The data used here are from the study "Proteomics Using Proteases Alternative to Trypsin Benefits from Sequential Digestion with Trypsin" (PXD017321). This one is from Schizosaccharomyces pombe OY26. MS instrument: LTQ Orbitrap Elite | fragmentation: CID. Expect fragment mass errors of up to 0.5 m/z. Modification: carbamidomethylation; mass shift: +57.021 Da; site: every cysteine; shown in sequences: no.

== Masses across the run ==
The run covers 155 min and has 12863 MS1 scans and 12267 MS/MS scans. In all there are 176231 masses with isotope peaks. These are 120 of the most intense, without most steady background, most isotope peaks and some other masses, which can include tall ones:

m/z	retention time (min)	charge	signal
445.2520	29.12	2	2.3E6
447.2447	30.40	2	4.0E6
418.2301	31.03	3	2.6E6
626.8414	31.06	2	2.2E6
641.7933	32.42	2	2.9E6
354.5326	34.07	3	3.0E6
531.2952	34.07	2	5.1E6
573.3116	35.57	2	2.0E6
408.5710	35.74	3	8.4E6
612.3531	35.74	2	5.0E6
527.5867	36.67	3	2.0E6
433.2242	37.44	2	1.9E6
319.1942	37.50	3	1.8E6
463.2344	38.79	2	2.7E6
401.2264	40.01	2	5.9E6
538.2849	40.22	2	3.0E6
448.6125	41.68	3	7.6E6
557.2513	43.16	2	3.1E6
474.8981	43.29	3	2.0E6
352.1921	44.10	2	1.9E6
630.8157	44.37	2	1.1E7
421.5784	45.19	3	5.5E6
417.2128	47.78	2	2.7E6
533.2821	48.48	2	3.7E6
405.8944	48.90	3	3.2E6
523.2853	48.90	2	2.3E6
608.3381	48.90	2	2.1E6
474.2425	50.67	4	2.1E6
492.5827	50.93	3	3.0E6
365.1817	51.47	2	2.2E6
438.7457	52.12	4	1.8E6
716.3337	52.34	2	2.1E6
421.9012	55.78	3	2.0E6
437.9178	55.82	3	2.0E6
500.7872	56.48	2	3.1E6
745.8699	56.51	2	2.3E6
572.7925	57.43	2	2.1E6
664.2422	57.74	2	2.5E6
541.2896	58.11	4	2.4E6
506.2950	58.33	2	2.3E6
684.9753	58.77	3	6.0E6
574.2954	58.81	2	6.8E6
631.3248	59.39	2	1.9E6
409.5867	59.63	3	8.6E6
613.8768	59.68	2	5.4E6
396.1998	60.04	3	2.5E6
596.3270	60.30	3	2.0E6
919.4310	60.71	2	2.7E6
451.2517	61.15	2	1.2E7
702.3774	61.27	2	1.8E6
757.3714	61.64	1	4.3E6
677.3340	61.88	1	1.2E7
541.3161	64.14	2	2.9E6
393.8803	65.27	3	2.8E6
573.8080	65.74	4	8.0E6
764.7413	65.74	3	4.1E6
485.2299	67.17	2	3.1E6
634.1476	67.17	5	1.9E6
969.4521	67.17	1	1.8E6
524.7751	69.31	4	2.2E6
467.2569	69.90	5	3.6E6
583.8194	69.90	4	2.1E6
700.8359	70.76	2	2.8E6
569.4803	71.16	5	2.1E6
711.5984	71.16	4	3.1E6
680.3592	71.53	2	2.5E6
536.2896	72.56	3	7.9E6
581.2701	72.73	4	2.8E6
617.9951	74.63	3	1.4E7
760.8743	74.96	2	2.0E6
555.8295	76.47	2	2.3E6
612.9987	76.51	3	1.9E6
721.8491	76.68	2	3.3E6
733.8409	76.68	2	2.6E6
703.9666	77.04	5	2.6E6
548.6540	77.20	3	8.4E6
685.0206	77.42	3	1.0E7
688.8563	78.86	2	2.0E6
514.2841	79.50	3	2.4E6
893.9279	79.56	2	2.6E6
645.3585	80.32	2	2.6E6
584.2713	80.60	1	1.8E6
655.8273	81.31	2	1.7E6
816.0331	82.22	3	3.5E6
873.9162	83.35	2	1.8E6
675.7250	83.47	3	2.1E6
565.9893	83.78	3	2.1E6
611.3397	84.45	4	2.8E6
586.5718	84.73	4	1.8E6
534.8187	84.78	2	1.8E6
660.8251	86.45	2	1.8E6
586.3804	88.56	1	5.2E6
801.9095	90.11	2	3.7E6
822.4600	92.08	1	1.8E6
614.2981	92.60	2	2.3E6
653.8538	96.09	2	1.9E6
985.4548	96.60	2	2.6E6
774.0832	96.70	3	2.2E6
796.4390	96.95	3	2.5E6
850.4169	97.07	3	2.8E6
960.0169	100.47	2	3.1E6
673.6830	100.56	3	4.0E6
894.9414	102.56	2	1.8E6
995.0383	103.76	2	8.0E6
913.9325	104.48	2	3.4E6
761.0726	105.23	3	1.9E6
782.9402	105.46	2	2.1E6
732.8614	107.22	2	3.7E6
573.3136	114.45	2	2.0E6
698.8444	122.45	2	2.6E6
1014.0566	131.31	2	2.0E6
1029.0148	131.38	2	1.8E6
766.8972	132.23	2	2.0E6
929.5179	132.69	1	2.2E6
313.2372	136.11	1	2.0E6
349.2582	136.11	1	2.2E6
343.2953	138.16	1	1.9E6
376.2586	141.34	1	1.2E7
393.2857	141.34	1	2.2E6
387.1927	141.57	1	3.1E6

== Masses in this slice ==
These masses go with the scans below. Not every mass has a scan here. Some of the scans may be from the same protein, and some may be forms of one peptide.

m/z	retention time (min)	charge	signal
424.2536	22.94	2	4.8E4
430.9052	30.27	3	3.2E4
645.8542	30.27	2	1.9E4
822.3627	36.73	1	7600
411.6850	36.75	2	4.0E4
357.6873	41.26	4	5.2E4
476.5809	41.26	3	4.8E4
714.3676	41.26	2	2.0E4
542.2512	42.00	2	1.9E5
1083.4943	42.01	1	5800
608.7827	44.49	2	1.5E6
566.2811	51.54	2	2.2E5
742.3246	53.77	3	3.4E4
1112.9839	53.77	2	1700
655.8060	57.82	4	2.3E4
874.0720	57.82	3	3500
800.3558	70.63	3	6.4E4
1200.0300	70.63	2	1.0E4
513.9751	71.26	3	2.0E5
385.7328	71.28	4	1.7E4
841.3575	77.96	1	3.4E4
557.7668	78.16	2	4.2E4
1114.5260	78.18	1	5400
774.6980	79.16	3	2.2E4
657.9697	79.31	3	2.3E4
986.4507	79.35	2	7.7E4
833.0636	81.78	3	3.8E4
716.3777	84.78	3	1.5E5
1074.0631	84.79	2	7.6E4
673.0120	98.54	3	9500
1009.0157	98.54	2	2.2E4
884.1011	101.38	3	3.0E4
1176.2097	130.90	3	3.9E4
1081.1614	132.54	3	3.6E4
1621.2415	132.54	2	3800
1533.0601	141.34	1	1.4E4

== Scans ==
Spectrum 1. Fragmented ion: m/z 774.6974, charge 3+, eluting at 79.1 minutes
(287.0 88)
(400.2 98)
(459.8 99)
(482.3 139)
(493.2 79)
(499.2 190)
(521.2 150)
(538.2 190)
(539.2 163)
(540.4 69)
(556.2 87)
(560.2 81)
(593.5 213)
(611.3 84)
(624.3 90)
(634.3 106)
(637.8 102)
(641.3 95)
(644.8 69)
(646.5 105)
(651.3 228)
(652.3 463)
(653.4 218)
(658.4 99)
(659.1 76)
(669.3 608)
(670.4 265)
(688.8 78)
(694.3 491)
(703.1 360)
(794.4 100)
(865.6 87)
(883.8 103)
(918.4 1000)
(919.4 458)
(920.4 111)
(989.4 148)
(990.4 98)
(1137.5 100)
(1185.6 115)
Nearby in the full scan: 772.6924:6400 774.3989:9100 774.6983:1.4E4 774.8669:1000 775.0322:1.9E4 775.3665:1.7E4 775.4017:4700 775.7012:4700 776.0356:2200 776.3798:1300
Hits:
1. SAHADQAIANTGPVAPPYFEHE, 90%
Source protein: Uncharacterized protein C63.14 (SPCC63.14, Q9Y7U0)
Identified fragments: y7++ (459.8), b5 (482.3), y10++ (593.5), b14-H2O++ (658.4), b14-NH3++ (659.1), b15-H2O++ or b15-NH3++ (694.3), b15++ (703.1), b8 (794.4), y7 (918.4), y7 isotope (919.4), y8 (989.4), y8 isotope (990.4), b12 (1137.5), y10 (1185.6)

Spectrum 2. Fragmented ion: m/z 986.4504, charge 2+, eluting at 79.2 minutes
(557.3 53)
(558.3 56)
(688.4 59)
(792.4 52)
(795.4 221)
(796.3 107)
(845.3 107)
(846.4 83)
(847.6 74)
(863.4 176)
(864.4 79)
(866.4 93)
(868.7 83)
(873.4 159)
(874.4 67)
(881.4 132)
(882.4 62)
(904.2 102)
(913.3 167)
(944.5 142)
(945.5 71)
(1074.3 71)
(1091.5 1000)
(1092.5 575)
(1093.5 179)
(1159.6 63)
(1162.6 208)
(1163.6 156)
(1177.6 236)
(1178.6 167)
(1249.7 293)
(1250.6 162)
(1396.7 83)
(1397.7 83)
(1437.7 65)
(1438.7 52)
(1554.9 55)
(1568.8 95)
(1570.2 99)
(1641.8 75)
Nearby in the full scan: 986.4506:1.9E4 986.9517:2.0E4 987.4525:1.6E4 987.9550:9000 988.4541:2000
Hits:
1. MQASGTFSAPKAPYMGQAE, 99%
Source protein: Clathrin light chain (clc1, Q9USP6)
Identified fragments: b6-H2O (558.3), b8-H2O (792.4), y7 (795.4), y7 isotope (796.3), b9-H2O (863.4), y8 (866.4), b9 (881.4), b9 isotope (882.4), b18++ (913.3), y10 (1091.5), y10 isotope (1092.5), b12-H2O (1159.6), y11 (1162.6), y11 isotope (1163.6), b12 (1177.6), b12 isotope (1178.6), y12 (1249.7), y12 isotope (1250.6), y13 (1396.7), y13 isotope (1397.7), b14 (1437.7), b14 isotope (1438.7), y15 (1554.9), b15 (1568.8), y16 (1641.8)

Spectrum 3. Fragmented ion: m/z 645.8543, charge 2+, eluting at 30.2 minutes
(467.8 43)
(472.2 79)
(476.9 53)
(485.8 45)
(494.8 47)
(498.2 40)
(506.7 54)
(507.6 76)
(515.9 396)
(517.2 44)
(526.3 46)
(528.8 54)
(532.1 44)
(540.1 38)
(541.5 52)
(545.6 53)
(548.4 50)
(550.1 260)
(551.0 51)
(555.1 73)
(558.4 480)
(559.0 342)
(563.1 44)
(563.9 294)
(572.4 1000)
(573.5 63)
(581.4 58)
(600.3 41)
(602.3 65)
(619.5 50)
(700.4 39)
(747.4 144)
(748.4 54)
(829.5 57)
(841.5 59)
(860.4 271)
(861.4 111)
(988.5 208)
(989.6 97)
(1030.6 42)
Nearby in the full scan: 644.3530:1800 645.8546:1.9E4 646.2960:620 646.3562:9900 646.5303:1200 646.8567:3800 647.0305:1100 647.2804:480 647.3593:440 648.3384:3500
Hits:
1. SSKKLRESNIE, 99%
Source protein: Clathrin light chain (clc1, Q9USP6)
Identified fragments: b9++ (515.9), b5-H2O (526.3), y9-H2O++ (550.1), y9++ (559.0), b10++ (572.4), b6 (700.4), y6 (747.4), y6 isotope (748.4), b7 (829.5), y7 (860.4), y7 isotope (861.4), y8 (988.5), y8 isotope (989.6), b9 (1030.6)

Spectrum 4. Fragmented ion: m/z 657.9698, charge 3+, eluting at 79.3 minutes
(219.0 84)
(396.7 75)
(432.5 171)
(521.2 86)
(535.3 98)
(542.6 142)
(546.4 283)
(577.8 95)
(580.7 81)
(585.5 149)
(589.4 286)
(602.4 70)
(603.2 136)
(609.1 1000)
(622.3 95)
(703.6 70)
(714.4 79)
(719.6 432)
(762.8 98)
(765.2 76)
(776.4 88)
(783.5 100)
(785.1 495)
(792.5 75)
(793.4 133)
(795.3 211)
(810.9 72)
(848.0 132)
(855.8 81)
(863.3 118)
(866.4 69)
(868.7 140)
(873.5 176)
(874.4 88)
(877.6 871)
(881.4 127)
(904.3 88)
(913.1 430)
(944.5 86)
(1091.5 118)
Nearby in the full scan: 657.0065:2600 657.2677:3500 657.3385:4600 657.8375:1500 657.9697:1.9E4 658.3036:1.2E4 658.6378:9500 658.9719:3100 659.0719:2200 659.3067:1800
The same neutral mass as scan 2, at another charge and at about the same time. Shared peaks include that scan's b9, b18++, y7, y8 and y10.
Hits:
1. MQASGTFSAPKAPYMGQAE, 90%
Source protein: Clathrin light chain (clc1, Q9USP6)
Identified fragments: y2 (219.0), b9-H2O++ (432.5), y5 (535.3), y10++ (546.4), b12-NH3++ or b12-H2O++ (580.7), b12++ (589.4), b14++ (719.6), b15++ (785.1), b8-H2O (792.5), b8-NH3 (793.4), y7 (795.3), y17-H2O++ (848.0), b9-H2O (863.3), y8 (866.4), b17-H2O++ (868.7), b17++ (877.6), b9 (881.4), b18-H2O++ or b18-NH3++ (904.3), b18++ (913.1), y10 (1091.5)

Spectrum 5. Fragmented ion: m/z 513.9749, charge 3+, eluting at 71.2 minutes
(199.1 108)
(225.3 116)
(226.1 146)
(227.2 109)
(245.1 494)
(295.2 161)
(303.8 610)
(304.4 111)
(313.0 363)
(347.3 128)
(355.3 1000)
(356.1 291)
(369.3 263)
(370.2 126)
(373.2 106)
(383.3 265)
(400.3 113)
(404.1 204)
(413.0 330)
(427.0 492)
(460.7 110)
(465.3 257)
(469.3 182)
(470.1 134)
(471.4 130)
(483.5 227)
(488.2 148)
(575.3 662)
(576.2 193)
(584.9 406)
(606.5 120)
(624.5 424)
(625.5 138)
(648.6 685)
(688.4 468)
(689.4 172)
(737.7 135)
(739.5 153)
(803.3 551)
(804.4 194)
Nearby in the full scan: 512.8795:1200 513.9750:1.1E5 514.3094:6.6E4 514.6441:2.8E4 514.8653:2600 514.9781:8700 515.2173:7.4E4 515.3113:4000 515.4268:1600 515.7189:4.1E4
Hits:
1. RILKLIDLSDKPE, 99%
Source protein: Clathrin light chain (clc1, Q9USP6)
Identified fragments: y2 (245.1), b5++ (313.0), a3 (355.3), b6++ (369.3), y3 (373.2), b3 (383.3), b7++ (427.0), b12+++ (465.3), b8++ (483.5), y4 (488.2), y5 (575.3), y5 isotope (576.2), b10++ (584.9), b5-H2O (606.5), b5 (624.5), b5 isotope (625.5), b11++ (648.6), y6 (688.4), y6 isotope (689.4), y7 (803.3), y7 isotope (804.4)

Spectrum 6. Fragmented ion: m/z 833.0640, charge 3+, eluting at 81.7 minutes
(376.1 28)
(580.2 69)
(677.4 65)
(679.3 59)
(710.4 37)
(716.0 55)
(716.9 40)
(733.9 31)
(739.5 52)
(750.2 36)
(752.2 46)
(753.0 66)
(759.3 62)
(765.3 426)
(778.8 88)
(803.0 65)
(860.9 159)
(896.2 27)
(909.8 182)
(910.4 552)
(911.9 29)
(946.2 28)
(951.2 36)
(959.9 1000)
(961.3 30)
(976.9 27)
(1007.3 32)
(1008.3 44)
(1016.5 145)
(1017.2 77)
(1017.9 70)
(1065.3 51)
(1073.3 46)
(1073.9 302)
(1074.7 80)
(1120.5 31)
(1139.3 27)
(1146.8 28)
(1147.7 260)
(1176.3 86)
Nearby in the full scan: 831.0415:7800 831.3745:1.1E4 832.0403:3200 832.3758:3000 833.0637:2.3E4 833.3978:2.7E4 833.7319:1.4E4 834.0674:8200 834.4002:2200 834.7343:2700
Hits:
1. YTHGYGNDVLVQRTDVVNNFGE, 99%
Source protein: Uncharacterized protein C63.14 (SPCC63.14, Q9Y7U0)
Identified fragments: y5 (580.2), b20+++ (765.3), b14++ (803.0), b15++ (860.9), y16++ or b16++ (909.8), b17++ (959.9), b9 (1007.3), b18++ (1016.5), b19++ (1073.9), b10 (1120.5)

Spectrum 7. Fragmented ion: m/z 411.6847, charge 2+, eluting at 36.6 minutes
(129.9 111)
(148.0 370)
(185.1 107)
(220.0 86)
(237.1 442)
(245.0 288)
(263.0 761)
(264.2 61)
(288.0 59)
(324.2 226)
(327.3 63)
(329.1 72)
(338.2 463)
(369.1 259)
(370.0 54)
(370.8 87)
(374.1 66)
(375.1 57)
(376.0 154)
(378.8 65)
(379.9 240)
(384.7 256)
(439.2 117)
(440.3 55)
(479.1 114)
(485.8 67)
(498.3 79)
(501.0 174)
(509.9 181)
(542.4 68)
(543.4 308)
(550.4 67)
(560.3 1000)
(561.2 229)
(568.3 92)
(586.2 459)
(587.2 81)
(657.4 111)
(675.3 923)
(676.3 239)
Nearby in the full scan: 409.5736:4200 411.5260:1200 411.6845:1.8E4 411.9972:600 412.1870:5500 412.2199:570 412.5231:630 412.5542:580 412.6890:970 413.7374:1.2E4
Hits:
1. VHPPEDE, 95%
Source protein: Clathrin light chain (clc1, Q9USP6)
Identified fragments: y1-H2O (129.9), y1 (148.0), b2 (237.1), y2-H2O (245.0), y2 (263.0), b6++ (338.2), y3-H2O (374.1), b5 (560.3), b5 isotope (561.2), y5 (586.2), y5 isotope (587.2), b6 (675.3), b6 isotope (676.3)

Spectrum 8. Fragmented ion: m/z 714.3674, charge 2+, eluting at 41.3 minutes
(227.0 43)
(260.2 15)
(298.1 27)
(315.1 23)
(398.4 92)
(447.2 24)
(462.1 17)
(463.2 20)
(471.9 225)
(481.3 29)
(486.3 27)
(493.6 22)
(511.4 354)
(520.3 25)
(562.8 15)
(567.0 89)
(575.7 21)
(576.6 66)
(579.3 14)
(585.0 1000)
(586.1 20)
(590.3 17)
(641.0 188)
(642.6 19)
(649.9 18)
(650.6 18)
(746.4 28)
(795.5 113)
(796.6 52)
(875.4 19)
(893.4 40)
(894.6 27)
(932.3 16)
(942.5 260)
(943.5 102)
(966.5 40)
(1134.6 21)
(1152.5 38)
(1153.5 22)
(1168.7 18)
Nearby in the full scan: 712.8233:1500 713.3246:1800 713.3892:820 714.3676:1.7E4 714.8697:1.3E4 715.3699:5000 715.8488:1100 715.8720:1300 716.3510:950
Hits:
1. SGDPEPVRKWKE, 99%
Source protein: Clathrin light chain (clc1, Q9USP6)
Identified fragments: y7++ (471.9), b5 (486.3), y9++ (585.0), y4 (590.3), b11++ (641.0), y5 (746.4), y7 (942.5), y7 isotope (943.5), b9 (966.5), b10-H2O (1134.6), b10 (1152.5), b10 isotope (1153.5)

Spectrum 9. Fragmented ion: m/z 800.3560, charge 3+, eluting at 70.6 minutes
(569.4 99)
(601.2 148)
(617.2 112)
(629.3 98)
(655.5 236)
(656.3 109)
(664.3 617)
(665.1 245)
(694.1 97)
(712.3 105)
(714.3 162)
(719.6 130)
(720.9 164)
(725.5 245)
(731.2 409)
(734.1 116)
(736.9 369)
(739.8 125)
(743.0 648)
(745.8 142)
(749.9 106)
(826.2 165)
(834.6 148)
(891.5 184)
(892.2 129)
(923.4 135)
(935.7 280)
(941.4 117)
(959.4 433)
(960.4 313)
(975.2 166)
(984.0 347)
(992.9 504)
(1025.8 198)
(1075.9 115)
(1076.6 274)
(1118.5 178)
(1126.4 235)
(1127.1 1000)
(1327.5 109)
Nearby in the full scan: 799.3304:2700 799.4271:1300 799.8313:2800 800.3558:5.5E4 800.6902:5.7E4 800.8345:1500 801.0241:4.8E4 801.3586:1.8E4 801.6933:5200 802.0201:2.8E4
Hits:
1. (ac)-MNQNSDTTHGQALGSTLNHTTE, 99%
Source protein: Brefeldin A resistance protein (bfr1, P41820)
Identified fragments: y5 (601.2), b5 (617.2), b12-H2O++ (655.5), b12++ (664.3), y6 (714.3), b13++ (720.9), y21+++ (743.0), y16++ or b16-H2O++ (834.6), y17++ (892.2), y18++ (935.7), y9-H2O (941.4), y9 (959.4), y9 isotope (960.4), y19++ (992.9), b19++ (1025.8), b20++ (1075.9), b12 (1327.5)

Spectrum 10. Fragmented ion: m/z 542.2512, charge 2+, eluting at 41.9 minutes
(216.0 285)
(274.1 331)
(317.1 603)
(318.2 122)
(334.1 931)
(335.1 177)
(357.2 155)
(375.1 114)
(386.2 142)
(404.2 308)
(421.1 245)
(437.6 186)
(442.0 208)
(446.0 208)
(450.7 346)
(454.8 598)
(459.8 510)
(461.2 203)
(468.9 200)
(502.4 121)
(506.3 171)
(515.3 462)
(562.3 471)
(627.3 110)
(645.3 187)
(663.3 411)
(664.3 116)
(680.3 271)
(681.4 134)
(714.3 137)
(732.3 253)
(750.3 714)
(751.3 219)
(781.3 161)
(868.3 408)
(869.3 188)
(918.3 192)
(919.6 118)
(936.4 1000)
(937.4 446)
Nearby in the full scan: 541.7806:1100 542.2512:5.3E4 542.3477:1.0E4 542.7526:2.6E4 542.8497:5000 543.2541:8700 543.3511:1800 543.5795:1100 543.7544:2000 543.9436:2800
Hits:
1. SKSTGTTSWE, 99%
Source protein: Clathrin light chain (clc1, Q9USP6)
Identified fragments: b2 (216.0), y2 (334.1), b4-H2O (386.2), b4 (404.2), y3 (421.1), b5 (461.2), b9++ (468.9), b6 (562.3), b7-H2O (645.3), b7 (663.3), b7 isotope (664.3), y6 (680.3), y6 isotope (681.4), b8-H2O (732.3), b8 (750.3), b8 isotope (751.3), y7 (781.3), y8 (868.3), y8 isotope (869.3), b9-H2O (918.3), b9 (936.4), b9 isotope (937.4)

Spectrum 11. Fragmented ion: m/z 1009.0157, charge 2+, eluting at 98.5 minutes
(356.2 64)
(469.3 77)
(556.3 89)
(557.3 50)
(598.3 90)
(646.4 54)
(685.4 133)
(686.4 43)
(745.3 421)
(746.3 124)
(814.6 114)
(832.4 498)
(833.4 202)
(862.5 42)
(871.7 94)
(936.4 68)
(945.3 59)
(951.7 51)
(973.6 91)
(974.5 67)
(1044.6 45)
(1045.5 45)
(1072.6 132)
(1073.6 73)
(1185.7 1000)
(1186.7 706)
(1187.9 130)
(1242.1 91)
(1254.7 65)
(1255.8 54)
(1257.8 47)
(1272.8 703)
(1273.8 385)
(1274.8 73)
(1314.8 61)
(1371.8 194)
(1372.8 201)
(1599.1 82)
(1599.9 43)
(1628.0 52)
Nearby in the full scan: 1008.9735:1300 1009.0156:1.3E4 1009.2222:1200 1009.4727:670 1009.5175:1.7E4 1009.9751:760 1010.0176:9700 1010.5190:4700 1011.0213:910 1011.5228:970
Hits:
1. AYAINIGGGRVISPEELEE, 99%
Source protein: Uncharacterized protein C63.14 (SPCC63.14, Q9Y7U0)
Identified fragments: b6 (646.4), b7-H2O (685.4), y6 (745.3), y6 isotope (746.3), b16++ (814.6), y7 (832.4), y7 isotope (833.4), b10 (973.6), b10 isotope (974.5), b11 (1072.6), b11 isotope (1073.6), b12 (1185.7), b12 isotope (1186.7), b13-H2O (1254.7), y11 (1257.8), b13 (1272.8), b13 isotope (1273.8), y12 (1314.8), y13 (1371.8), y13 isotope (1372.8), b16 (1628.0)

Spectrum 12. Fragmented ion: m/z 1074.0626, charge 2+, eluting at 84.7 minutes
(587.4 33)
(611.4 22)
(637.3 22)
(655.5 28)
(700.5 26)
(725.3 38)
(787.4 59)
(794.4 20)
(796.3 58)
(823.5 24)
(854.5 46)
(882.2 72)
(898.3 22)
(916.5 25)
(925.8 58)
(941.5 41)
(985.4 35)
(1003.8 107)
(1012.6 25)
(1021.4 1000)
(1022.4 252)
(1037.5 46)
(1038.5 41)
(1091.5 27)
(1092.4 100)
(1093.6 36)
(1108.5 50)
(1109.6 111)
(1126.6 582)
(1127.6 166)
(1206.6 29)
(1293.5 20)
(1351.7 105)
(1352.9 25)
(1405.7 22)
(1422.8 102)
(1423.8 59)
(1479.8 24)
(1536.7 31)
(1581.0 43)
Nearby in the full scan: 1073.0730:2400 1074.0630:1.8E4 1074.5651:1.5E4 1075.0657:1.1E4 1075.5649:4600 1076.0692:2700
Hits:
1. LLISLAKDSNAPGAAGTTVSSSS, 90%
Source protein: Clathrin light chain (clc1, Q9USP6)
Identified fragments: b6 (611.4), y8 (725.3), y9 (796.3), b8 (854.5), b9 (941.5), y12 (1021.4), y12 isotope (1022.4), b10-H2O (1037.5), y13 (1092.4), y13 isotope (1093.6), b11-H2O (1108.5), b11-NH3 (1109.6), b11 (1126.6), b11 isotope (1127.6), y15 (1293.5), b14 (1351.7), b14 isotope (1352.9), b15-NH3 (1405.7), b15 (1422.8), b15 isotope (1423.8), b16 (1479.8), y17 (1536.7), b17 (1581.0)

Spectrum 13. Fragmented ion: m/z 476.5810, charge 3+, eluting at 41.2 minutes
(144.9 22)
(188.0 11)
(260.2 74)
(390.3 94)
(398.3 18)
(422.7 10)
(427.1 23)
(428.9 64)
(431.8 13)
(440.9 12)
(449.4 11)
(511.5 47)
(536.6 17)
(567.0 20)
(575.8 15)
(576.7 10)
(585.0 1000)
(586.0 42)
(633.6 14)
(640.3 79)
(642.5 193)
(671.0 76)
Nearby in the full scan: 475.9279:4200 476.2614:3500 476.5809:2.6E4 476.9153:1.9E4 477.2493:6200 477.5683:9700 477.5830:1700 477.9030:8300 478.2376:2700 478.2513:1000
Hits:
1. SGDPEPVRKWKE, 90%
Source protein: Clathrin light chain (clc1, Q9USP6)
Identified fragments: b2 (144.9), b3 (260.2), y9+++ (390.3), y10+++ (428.9), y9++ (585.0), y10++ (642.5), y11++ (671.0)

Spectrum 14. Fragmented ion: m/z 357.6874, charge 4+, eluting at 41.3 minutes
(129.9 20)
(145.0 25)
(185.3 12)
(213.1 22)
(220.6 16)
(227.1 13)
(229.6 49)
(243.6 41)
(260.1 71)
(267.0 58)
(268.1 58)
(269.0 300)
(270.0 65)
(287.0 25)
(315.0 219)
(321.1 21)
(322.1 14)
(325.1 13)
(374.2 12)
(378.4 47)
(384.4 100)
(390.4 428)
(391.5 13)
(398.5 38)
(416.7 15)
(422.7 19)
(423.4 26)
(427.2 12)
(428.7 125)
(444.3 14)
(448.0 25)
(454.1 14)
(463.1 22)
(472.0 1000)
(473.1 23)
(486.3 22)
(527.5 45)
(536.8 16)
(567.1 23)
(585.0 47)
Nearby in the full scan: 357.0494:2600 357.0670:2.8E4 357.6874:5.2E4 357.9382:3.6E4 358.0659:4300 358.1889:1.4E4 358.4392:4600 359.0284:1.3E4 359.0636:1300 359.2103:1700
Same neutral mass as scan 8, in a different charge state and at about the same time. Recurring here: that scan's b5, y7++ and y9++.
Hits:
1. SGDPEPVRKWKE, 99%
Source protein: Clathrin light chain (clc1, Q9USP6)
Identified fragments: b2 (145.0), b3 (260.1), y7+++ (315.0), y9-H2O+++ (384.4), y9+++ (390.4), y6++ (423.4), y10+++ (428.7), y7++ (472.0), b5 (486.3), y9++ (585.0)

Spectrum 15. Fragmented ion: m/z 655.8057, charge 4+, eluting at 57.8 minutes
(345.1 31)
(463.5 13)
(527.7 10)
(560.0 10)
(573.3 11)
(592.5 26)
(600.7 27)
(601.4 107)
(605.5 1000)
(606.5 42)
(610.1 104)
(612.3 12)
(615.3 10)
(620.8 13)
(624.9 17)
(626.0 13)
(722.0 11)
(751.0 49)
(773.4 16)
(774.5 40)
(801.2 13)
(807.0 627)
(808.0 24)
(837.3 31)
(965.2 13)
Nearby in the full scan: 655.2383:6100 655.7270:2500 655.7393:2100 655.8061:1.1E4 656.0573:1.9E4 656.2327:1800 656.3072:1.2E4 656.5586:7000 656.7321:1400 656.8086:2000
Hits:
1. TTPASSEAPEKDNFGSDISATTKHE, 90%
Source protein: Brefeldin A resistance protein (bfr1, P41820)
Identified fragments: y21+++ (751.0), y22+++ (774.5), y23+++ (807.0)

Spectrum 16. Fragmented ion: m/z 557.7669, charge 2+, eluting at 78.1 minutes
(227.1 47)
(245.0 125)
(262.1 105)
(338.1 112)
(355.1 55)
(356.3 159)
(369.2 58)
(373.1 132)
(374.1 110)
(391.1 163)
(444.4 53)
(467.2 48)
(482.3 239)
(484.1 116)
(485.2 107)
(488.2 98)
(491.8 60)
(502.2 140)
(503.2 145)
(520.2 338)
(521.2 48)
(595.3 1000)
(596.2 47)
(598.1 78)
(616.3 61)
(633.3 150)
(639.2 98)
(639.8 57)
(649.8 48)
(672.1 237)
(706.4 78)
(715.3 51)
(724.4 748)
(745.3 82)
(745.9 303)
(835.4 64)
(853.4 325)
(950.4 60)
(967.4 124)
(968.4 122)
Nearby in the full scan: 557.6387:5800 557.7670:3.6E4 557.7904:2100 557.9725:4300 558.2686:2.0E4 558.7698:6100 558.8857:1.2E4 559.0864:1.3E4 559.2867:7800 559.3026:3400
Hits:
1. (pyro)-QEKLLEENE, 99%
Source protein: Clathrin light chain (clc1, Q9USP6)
Identified fragments: y2-NH3 (245.0), y2 (262.1), b3 (369.2), y3-H2O (373.1), y3 (391.1), b4 (482.3), y4-H2O or y8++ (502.2), y4-NH3 (503.2), y4 (520.2), y4 isotope (521.2), b5 (595.3), b5 isotope (596.2), y5-NH3 (616.3), y5 (633.3), b6-H2O (706.4), b6 (724.4), b7-H2O (835.4), b7 (853.4), b8-NH3 (950.4), b8 (967.4)

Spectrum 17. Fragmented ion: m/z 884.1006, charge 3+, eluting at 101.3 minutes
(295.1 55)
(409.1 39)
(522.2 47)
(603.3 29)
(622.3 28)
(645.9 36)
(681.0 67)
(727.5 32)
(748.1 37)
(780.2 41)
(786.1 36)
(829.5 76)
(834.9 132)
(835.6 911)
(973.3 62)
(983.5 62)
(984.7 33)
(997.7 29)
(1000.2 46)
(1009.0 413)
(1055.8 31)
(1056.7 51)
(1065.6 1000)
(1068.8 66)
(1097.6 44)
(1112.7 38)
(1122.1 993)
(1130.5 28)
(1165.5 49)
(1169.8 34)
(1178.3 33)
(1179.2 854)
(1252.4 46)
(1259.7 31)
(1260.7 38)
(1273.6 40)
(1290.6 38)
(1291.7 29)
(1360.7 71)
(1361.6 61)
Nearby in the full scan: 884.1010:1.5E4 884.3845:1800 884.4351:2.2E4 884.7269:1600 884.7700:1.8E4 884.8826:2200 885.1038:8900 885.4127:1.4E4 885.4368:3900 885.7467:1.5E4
Hits:
1. KLALGEDAGQFETPEDKDALLNFE, 90%
Source protein: Clathrin light chain (clc1, Q9USP6)
Identified fragments: y2 (295.1), y3 (409.1), y4 (522.2), y11++ (645.9), b13++ (681.0), b7 (727.5), y14++ (834.9), b10 (983.5), b10 isotope (984.7), b11 (1130.5), b12 (1259.7), y11-NH3 (1273.6), y11 (1290.6), y11 isotope (1291.7), b13 (1360.7), b13 isotope (1361.6)

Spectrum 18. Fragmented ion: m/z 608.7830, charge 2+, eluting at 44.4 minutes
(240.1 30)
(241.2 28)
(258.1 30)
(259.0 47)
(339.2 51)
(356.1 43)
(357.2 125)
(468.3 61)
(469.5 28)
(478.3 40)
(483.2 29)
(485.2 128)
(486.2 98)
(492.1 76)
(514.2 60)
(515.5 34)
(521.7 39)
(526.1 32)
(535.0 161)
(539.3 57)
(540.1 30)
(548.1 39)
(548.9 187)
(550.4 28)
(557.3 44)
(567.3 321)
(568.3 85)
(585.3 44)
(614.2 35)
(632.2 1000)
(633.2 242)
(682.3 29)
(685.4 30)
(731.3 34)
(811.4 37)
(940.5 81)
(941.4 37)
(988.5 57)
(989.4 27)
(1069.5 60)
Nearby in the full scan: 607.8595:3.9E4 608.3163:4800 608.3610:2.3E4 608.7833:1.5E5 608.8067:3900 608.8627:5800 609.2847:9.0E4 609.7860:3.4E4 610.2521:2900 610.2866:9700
Hits: unknown

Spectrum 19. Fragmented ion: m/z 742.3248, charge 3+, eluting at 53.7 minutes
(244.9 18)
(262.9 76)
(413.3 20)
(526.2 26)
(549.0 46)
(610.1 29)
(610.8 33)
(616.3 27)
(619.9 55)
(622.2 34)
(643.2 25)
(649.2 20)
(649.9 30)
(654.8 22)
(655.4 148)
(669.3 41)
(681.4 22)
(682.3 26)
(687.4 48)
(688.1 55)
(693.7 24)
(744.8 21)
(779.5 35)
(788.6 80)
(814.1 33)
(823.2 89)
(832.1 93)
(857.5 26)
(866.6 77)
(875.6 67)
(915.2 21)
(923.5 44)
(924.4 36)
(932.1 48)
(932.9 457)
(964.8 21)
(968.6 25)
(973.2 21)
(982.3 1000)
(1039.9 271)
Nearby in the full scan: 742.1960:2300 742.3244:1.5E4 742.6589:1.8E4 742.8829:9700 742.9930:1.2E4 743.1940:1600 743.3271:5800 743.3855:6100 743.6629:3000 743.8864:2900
Hits:
1. VTRISNSSDHFEDSSSNVDE, 90%
Source protein: Brefeldin A resistance protein (bfr1, P41820)
Identified fragments: b18+++ (655.4), b13++ (744.8), b14++ (788.6), b15-H2O++ or b15-NH3++ (823.2), b15++ (832.1), b16++ (875.6), b17++ (932.9), b18++ (982.3), b19++ (1039.9)

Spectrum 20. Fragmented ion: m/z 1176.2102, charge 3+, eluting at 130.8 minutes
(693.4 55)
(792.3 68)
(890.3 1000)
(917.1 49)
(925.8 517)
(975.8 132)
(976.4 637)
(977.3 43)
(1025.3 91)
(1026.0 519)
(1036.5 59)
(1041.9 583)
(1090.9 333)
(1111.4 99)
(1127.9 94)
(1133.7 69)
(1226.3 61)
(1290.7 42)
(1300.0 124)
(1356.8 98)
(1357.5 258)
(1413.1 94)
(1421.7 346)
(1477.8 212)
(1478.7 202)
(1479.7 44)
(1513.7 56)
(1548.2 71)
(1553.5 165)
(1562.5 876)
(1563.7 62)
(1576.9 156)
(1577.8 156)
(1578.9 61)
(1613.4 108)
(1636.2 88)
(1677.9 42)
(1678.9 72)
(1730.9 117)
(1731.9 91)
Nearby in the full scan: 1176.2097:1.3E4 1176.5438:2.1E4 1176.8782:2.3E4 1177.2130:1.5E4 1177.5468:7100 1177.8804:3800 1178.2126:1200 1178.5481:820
Hits:
1. (ac)-SQFPALEDFDDGLVTAPVDDSKNNTDFLERE, 90%
Source protein: Clathrin light chain (clc1, Q9USP6)
Identified fragments: y5 (693.4), y15++ (890.3), y16++ (925.8), y17++ (976.4), y18++ (1025.3), y28+++ (1041.9), y29+++ (1090.9), y24++ (1356.8), y26++ or b13 (1477.8), y27++ (1513.7), b28++ (1548.2), b14 (1576.9), b14 isotope (1577.8), b15 (1677.9), b16-H2O (1730.9), b16-H2O isotope (1731.9)

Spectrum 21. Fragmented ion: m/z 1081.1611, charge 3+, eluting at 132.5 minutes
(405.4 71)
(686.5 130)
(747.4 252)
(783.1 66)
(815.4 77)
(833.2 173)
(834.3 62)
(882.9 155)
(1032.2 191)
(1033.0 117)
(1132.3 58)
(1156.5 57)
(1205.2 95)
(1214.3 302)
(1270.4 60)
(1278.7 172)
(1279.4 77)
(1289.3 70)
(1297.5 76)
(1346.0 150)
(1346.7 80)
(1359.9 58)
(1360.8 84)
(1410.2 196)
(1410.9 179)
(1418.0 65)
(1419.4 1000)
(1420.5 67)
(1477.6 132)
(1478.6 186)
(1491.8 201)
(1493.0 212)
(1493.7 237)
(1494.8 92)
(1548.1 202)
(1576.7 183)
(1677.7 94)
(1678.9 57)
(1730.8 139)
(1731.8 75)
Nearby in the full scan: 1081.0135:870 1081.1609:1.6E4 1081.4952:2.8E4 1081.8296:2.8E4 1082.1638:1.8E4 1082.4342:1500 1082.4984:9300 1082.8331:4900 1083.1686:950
Compared with scan 20, the neutral mass is about 285.15 Da lighter. The peaks in common include that scan's b14 and b15. Moved by the same mass, divided by the ion's charge: that scan's y15++ to 747.4 (y13++ here), y16++ to 783.1 (y14++ here), y18++ to 882.9 (y16++ here), y24++ to 1214.3 (y22++ here).
Hits:
1. (ac)-SQFPALEDFDDGLVTAPVDDSKNNTDFLE, 90%
Source protein: Clathrin light chain (clc1, Q9USP6)
Identified fragments: b3 (405.4), b6 (686.5), y13++ (747.4), y14++ (783.1), b7 (815.4), y15++ (833.2), y16++ (882.9), y21++ (1156.5), y22-H2O++ (1205.2), y22++ (1214.3), y23++ (1278.7), y11 (1297.5), b12-H2O (1346.7), y26-H2O++ (1410.2), b26++ (1418.0), y26++ (1419.4), b13 (1477.6), y27++ (1493.0), y13 (1493.7), y13 isotope (1494.8), b28++ or y28-H2O++ (1548.1), b14 (1576.7), b15 (1677.7), b16-H2O (1730.8)

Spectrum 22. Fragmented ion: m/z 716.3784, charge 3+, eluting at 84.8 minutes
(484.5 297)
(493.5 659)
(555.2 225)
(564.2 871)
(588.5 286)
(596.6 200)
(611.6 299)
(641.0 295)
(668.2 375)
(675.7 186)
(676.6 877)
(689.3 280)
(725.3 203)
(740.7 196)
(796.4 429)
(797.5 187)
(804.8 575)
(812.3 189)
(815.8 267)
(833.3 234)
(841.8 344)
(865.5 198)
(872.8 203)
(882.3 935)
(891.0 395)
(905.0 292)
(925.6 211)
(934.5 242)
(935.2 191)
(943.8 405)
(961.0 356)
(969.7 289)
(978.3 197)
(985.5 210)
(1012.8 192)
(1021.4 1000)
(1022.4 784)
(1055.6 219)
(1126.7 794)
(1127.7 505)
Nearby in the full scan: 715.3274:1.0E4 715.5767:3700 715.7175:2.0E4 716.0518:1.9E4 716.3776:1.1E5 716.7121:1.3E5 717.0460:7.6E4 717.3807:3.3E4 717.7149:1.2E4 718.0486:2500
The same neutral mass as scan 12, at another charge and at about the same time. Recurring here: that scan's b11, y8, y9 and y12.
Hits:
1. LLISLAKDSNAPGAAGTTVSSSS, 99%
Source protein: Clathrin light chain (clc1, Q9USP6)
Identified fragments: b11++ (564.2), b13++ (641.0), y7 (668.2), b14++ (676.6), y8 (725.3), b16++ (740.7), y9 (796.4), y9 isotope (797.5), y18++ (804.8), b18++ (841.8), b19++ (891.0), b20-H2O++ (925.6), b20++ (934.5), y21++ (961.0), b21++ (978.3), y12 (1021.4), y12 isotope (1022.4), b10 (1055.6), b11 (1126.7), b11 isotope (1127.7)

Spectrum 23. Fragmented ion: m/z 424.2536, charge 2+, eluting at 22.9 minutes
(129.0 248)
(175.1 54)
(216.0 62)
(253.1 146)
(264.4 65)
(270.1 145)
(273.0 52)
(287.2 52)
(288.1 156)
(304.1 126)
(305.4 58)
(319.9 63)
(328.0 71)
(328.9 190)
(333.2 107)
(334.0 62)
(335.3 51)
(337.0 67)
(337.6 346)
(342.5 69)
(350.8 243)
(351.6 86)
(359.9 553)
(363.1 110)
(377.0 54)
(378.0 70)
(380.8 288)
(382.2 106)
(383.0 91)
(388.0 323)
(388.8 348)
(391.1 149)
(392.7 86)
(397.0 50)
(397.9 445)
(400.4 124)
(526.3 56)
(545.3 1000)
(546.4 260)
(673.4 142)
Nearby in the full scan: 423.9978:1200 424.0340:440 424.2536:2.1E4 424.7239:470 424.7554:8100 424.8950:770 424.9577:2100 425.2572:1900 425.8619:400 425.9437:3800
Relative to scan 3, the neutral mass is about 443.20 Da lighter. Moved by the same mass, divided by the ion's charge: that scan's b10++ to 350.8 (b6++ here), y6 to 304.1 (y2 here), y8 to 545.3 (y4 here), y9++ to 337.6 (y5++ here).
Hits:
1. SSKKLRE, 99%
Source protein: Clathrin light chain (clc1, Q9USP6)
Identified fragments: b2 (175.1), y2-NH3 (287.2), y2 (304.1), y5++ (337.6), b6++ (350.8), y6++ (380.8), b5-H2O (526.3), y4 (545.3), y4 isotope (546.4), y5 (673.4)

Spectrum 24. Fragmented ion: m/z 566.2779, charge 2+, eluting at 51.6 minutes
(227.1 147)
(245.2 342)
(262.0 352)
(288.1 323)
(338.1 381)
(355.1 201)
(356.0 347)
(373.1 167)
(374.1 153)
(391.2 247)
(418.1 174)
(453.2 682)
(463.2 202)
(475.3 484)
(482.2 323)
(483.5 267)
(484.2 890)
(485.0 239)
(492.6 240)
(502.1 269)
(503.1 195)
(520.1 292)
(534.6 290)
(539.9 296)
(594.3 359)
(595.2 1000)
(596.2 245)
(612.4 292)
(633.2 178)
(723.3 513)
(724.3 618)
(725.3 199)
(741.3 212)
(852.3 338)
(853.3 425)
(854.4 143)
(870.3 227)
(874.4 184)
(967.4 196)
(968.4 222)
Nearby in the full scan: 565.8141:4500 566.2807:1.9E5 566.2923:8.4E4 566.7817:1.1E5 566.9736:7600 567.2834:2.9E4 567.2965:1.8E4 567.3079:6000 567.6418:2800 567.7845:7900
Relative to scan 16, the neutral mass is about 17.02 Da heavier. Shared peaks include scan 16's y2, y3, y4 and y5. Shifted by that mass: that scan's b5 to 612.4, b6 to 741.3, b7 to 870.3.
Hits:
1. QEKLLEENE, 99%
Source protein: Clathrin light chain (clc1, Q9USP6)
Identified fragments: y2 (262.0), y3-H2O (373.1), y3 (391.2), y4-H2O or y8++ (502.1), y4 (520.1), b5-H2O (594.3), b5 (612.4), y5 (633.2), b6-H2O (723.3), b6 (741.3), b7-H2O (852.3), b7 (870.3), y7 (874.4), b8-NH3 (967.4)

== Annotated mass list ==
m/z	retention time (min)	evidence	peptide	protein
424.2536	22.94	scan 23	SSKKLRE	clc1
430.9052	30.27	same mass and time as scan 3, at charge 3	SSKKLRESNIE	clc1
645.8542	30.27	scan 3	SSKKLRESNIE	clc1
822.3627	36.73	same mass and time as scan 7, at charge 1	VHPPEDE	clc1
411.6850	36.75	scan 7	VHPPEDE	clc1
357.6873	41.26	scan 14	SGDPEPVRKWKE	clc1
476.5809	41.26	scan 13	SGDPEPVRKWKE	clc1
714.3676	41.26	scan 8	SGDPEPVRKWKE	clc1
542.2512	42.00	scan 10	SKSTGTTSWE	clc1
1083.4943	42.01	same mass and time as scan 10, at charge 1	SKSTGTTSWE	clc1
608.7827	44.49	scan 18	unknown	-
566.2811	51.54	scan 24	QEKLLEENE	clc1
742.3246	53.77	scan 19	VTRISNSSDHFEDSSSNVDE	bfr1
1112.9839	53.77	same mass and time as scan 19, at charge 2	VTRISNSSDHFEDSSSNVDE	bfr1
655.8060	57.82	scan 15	TTPASSEAPEKDNFGSDISATTKHE	bfr1
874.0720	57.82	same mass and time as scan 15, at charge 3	TTPASSEAPEKDNFGSDISATTKHE	bfr1
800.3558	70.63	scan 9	(ac)-MNQNSDTTHGQALGSTLNHTTE	bfr1
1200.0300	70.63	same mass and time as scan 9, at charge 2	(ac)-MNQNSDTTHGQALGSTLNHTTE	bfr1
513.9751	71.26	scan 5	RILKLIDLSDKPE	clc1
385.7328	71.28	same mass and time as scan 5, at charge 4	RILKLIDLSDKPE	clc1
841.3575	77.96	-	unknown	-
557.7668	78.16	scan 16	(pyro)-QEKLLEENE	clc1
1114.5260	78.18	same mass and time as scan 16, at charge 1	(pyro)-QEKLLEENE	clc1
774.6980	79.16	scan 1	SAHADQAIANTGPVAPPYFEHE	SPCC63.14
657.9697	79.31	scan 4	MQASGTFSAPKAPYMGQAE	clc1
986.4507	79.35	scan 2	MQASGTFSAPKAPYMGQAE	clc1
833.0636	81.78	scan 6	YTHGYGNDVLVQRTDVVNNFGE	SPCC63.14
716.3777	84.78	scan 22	LLISLAKDSNAPGAAGTTVSSSS	clc1
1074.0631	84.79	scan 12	LLISLAKDSNAPGAAGTTVSSSS	clc1
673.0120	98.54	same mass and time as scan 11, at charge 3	AYAINIGGGRVISPEELEE	SPCC63.14
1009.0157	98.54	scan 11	AYAINIGGGRVISPEELEE	SPCC63.14
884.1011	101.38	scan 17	KLALGEDAGQFETPEDKDALLNFE	clc1
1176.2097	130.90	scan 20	(ac)-SQFPALEDFDDGLVTAPVDDSKNNTDFLERE	clc1
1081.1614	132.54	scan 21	(ac)-SQFPALEDFDDGLVTAPVDDSKNNTDFLE	clc1
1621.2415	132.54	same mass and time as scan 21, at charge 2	(ac)-SQFPALEDFDDGLVTAPVDDSKNNTDFLE	clc1
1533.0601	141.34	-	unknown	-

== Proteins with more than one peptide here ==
- Scans 1, 6 and 11: 3 peptides of Uncharacterized protein C63.14 (SPCC63.14, Q9Y7U0). These scans cover residues 674-692, 765-786 and 826-847 of its 1184 residues.
- Scans 2, 3, 4, 5, 7, 8, 10, 12, 13, 14, 16, 17, 20, 21, 22, 23 and 24: 12 peptides of Clathrin light chain (clc1, Q9USP6). These scans cover residues 2-56, 77-114, 126-136, 164-195 and 207-229 of its 229 residues.
- Scans 9, 15 and 19: 3 peptides of Brefeldin A resistance protein (bfr1, P41820). These scans cover residues 1-42 and 471-495 of its 1530 residues.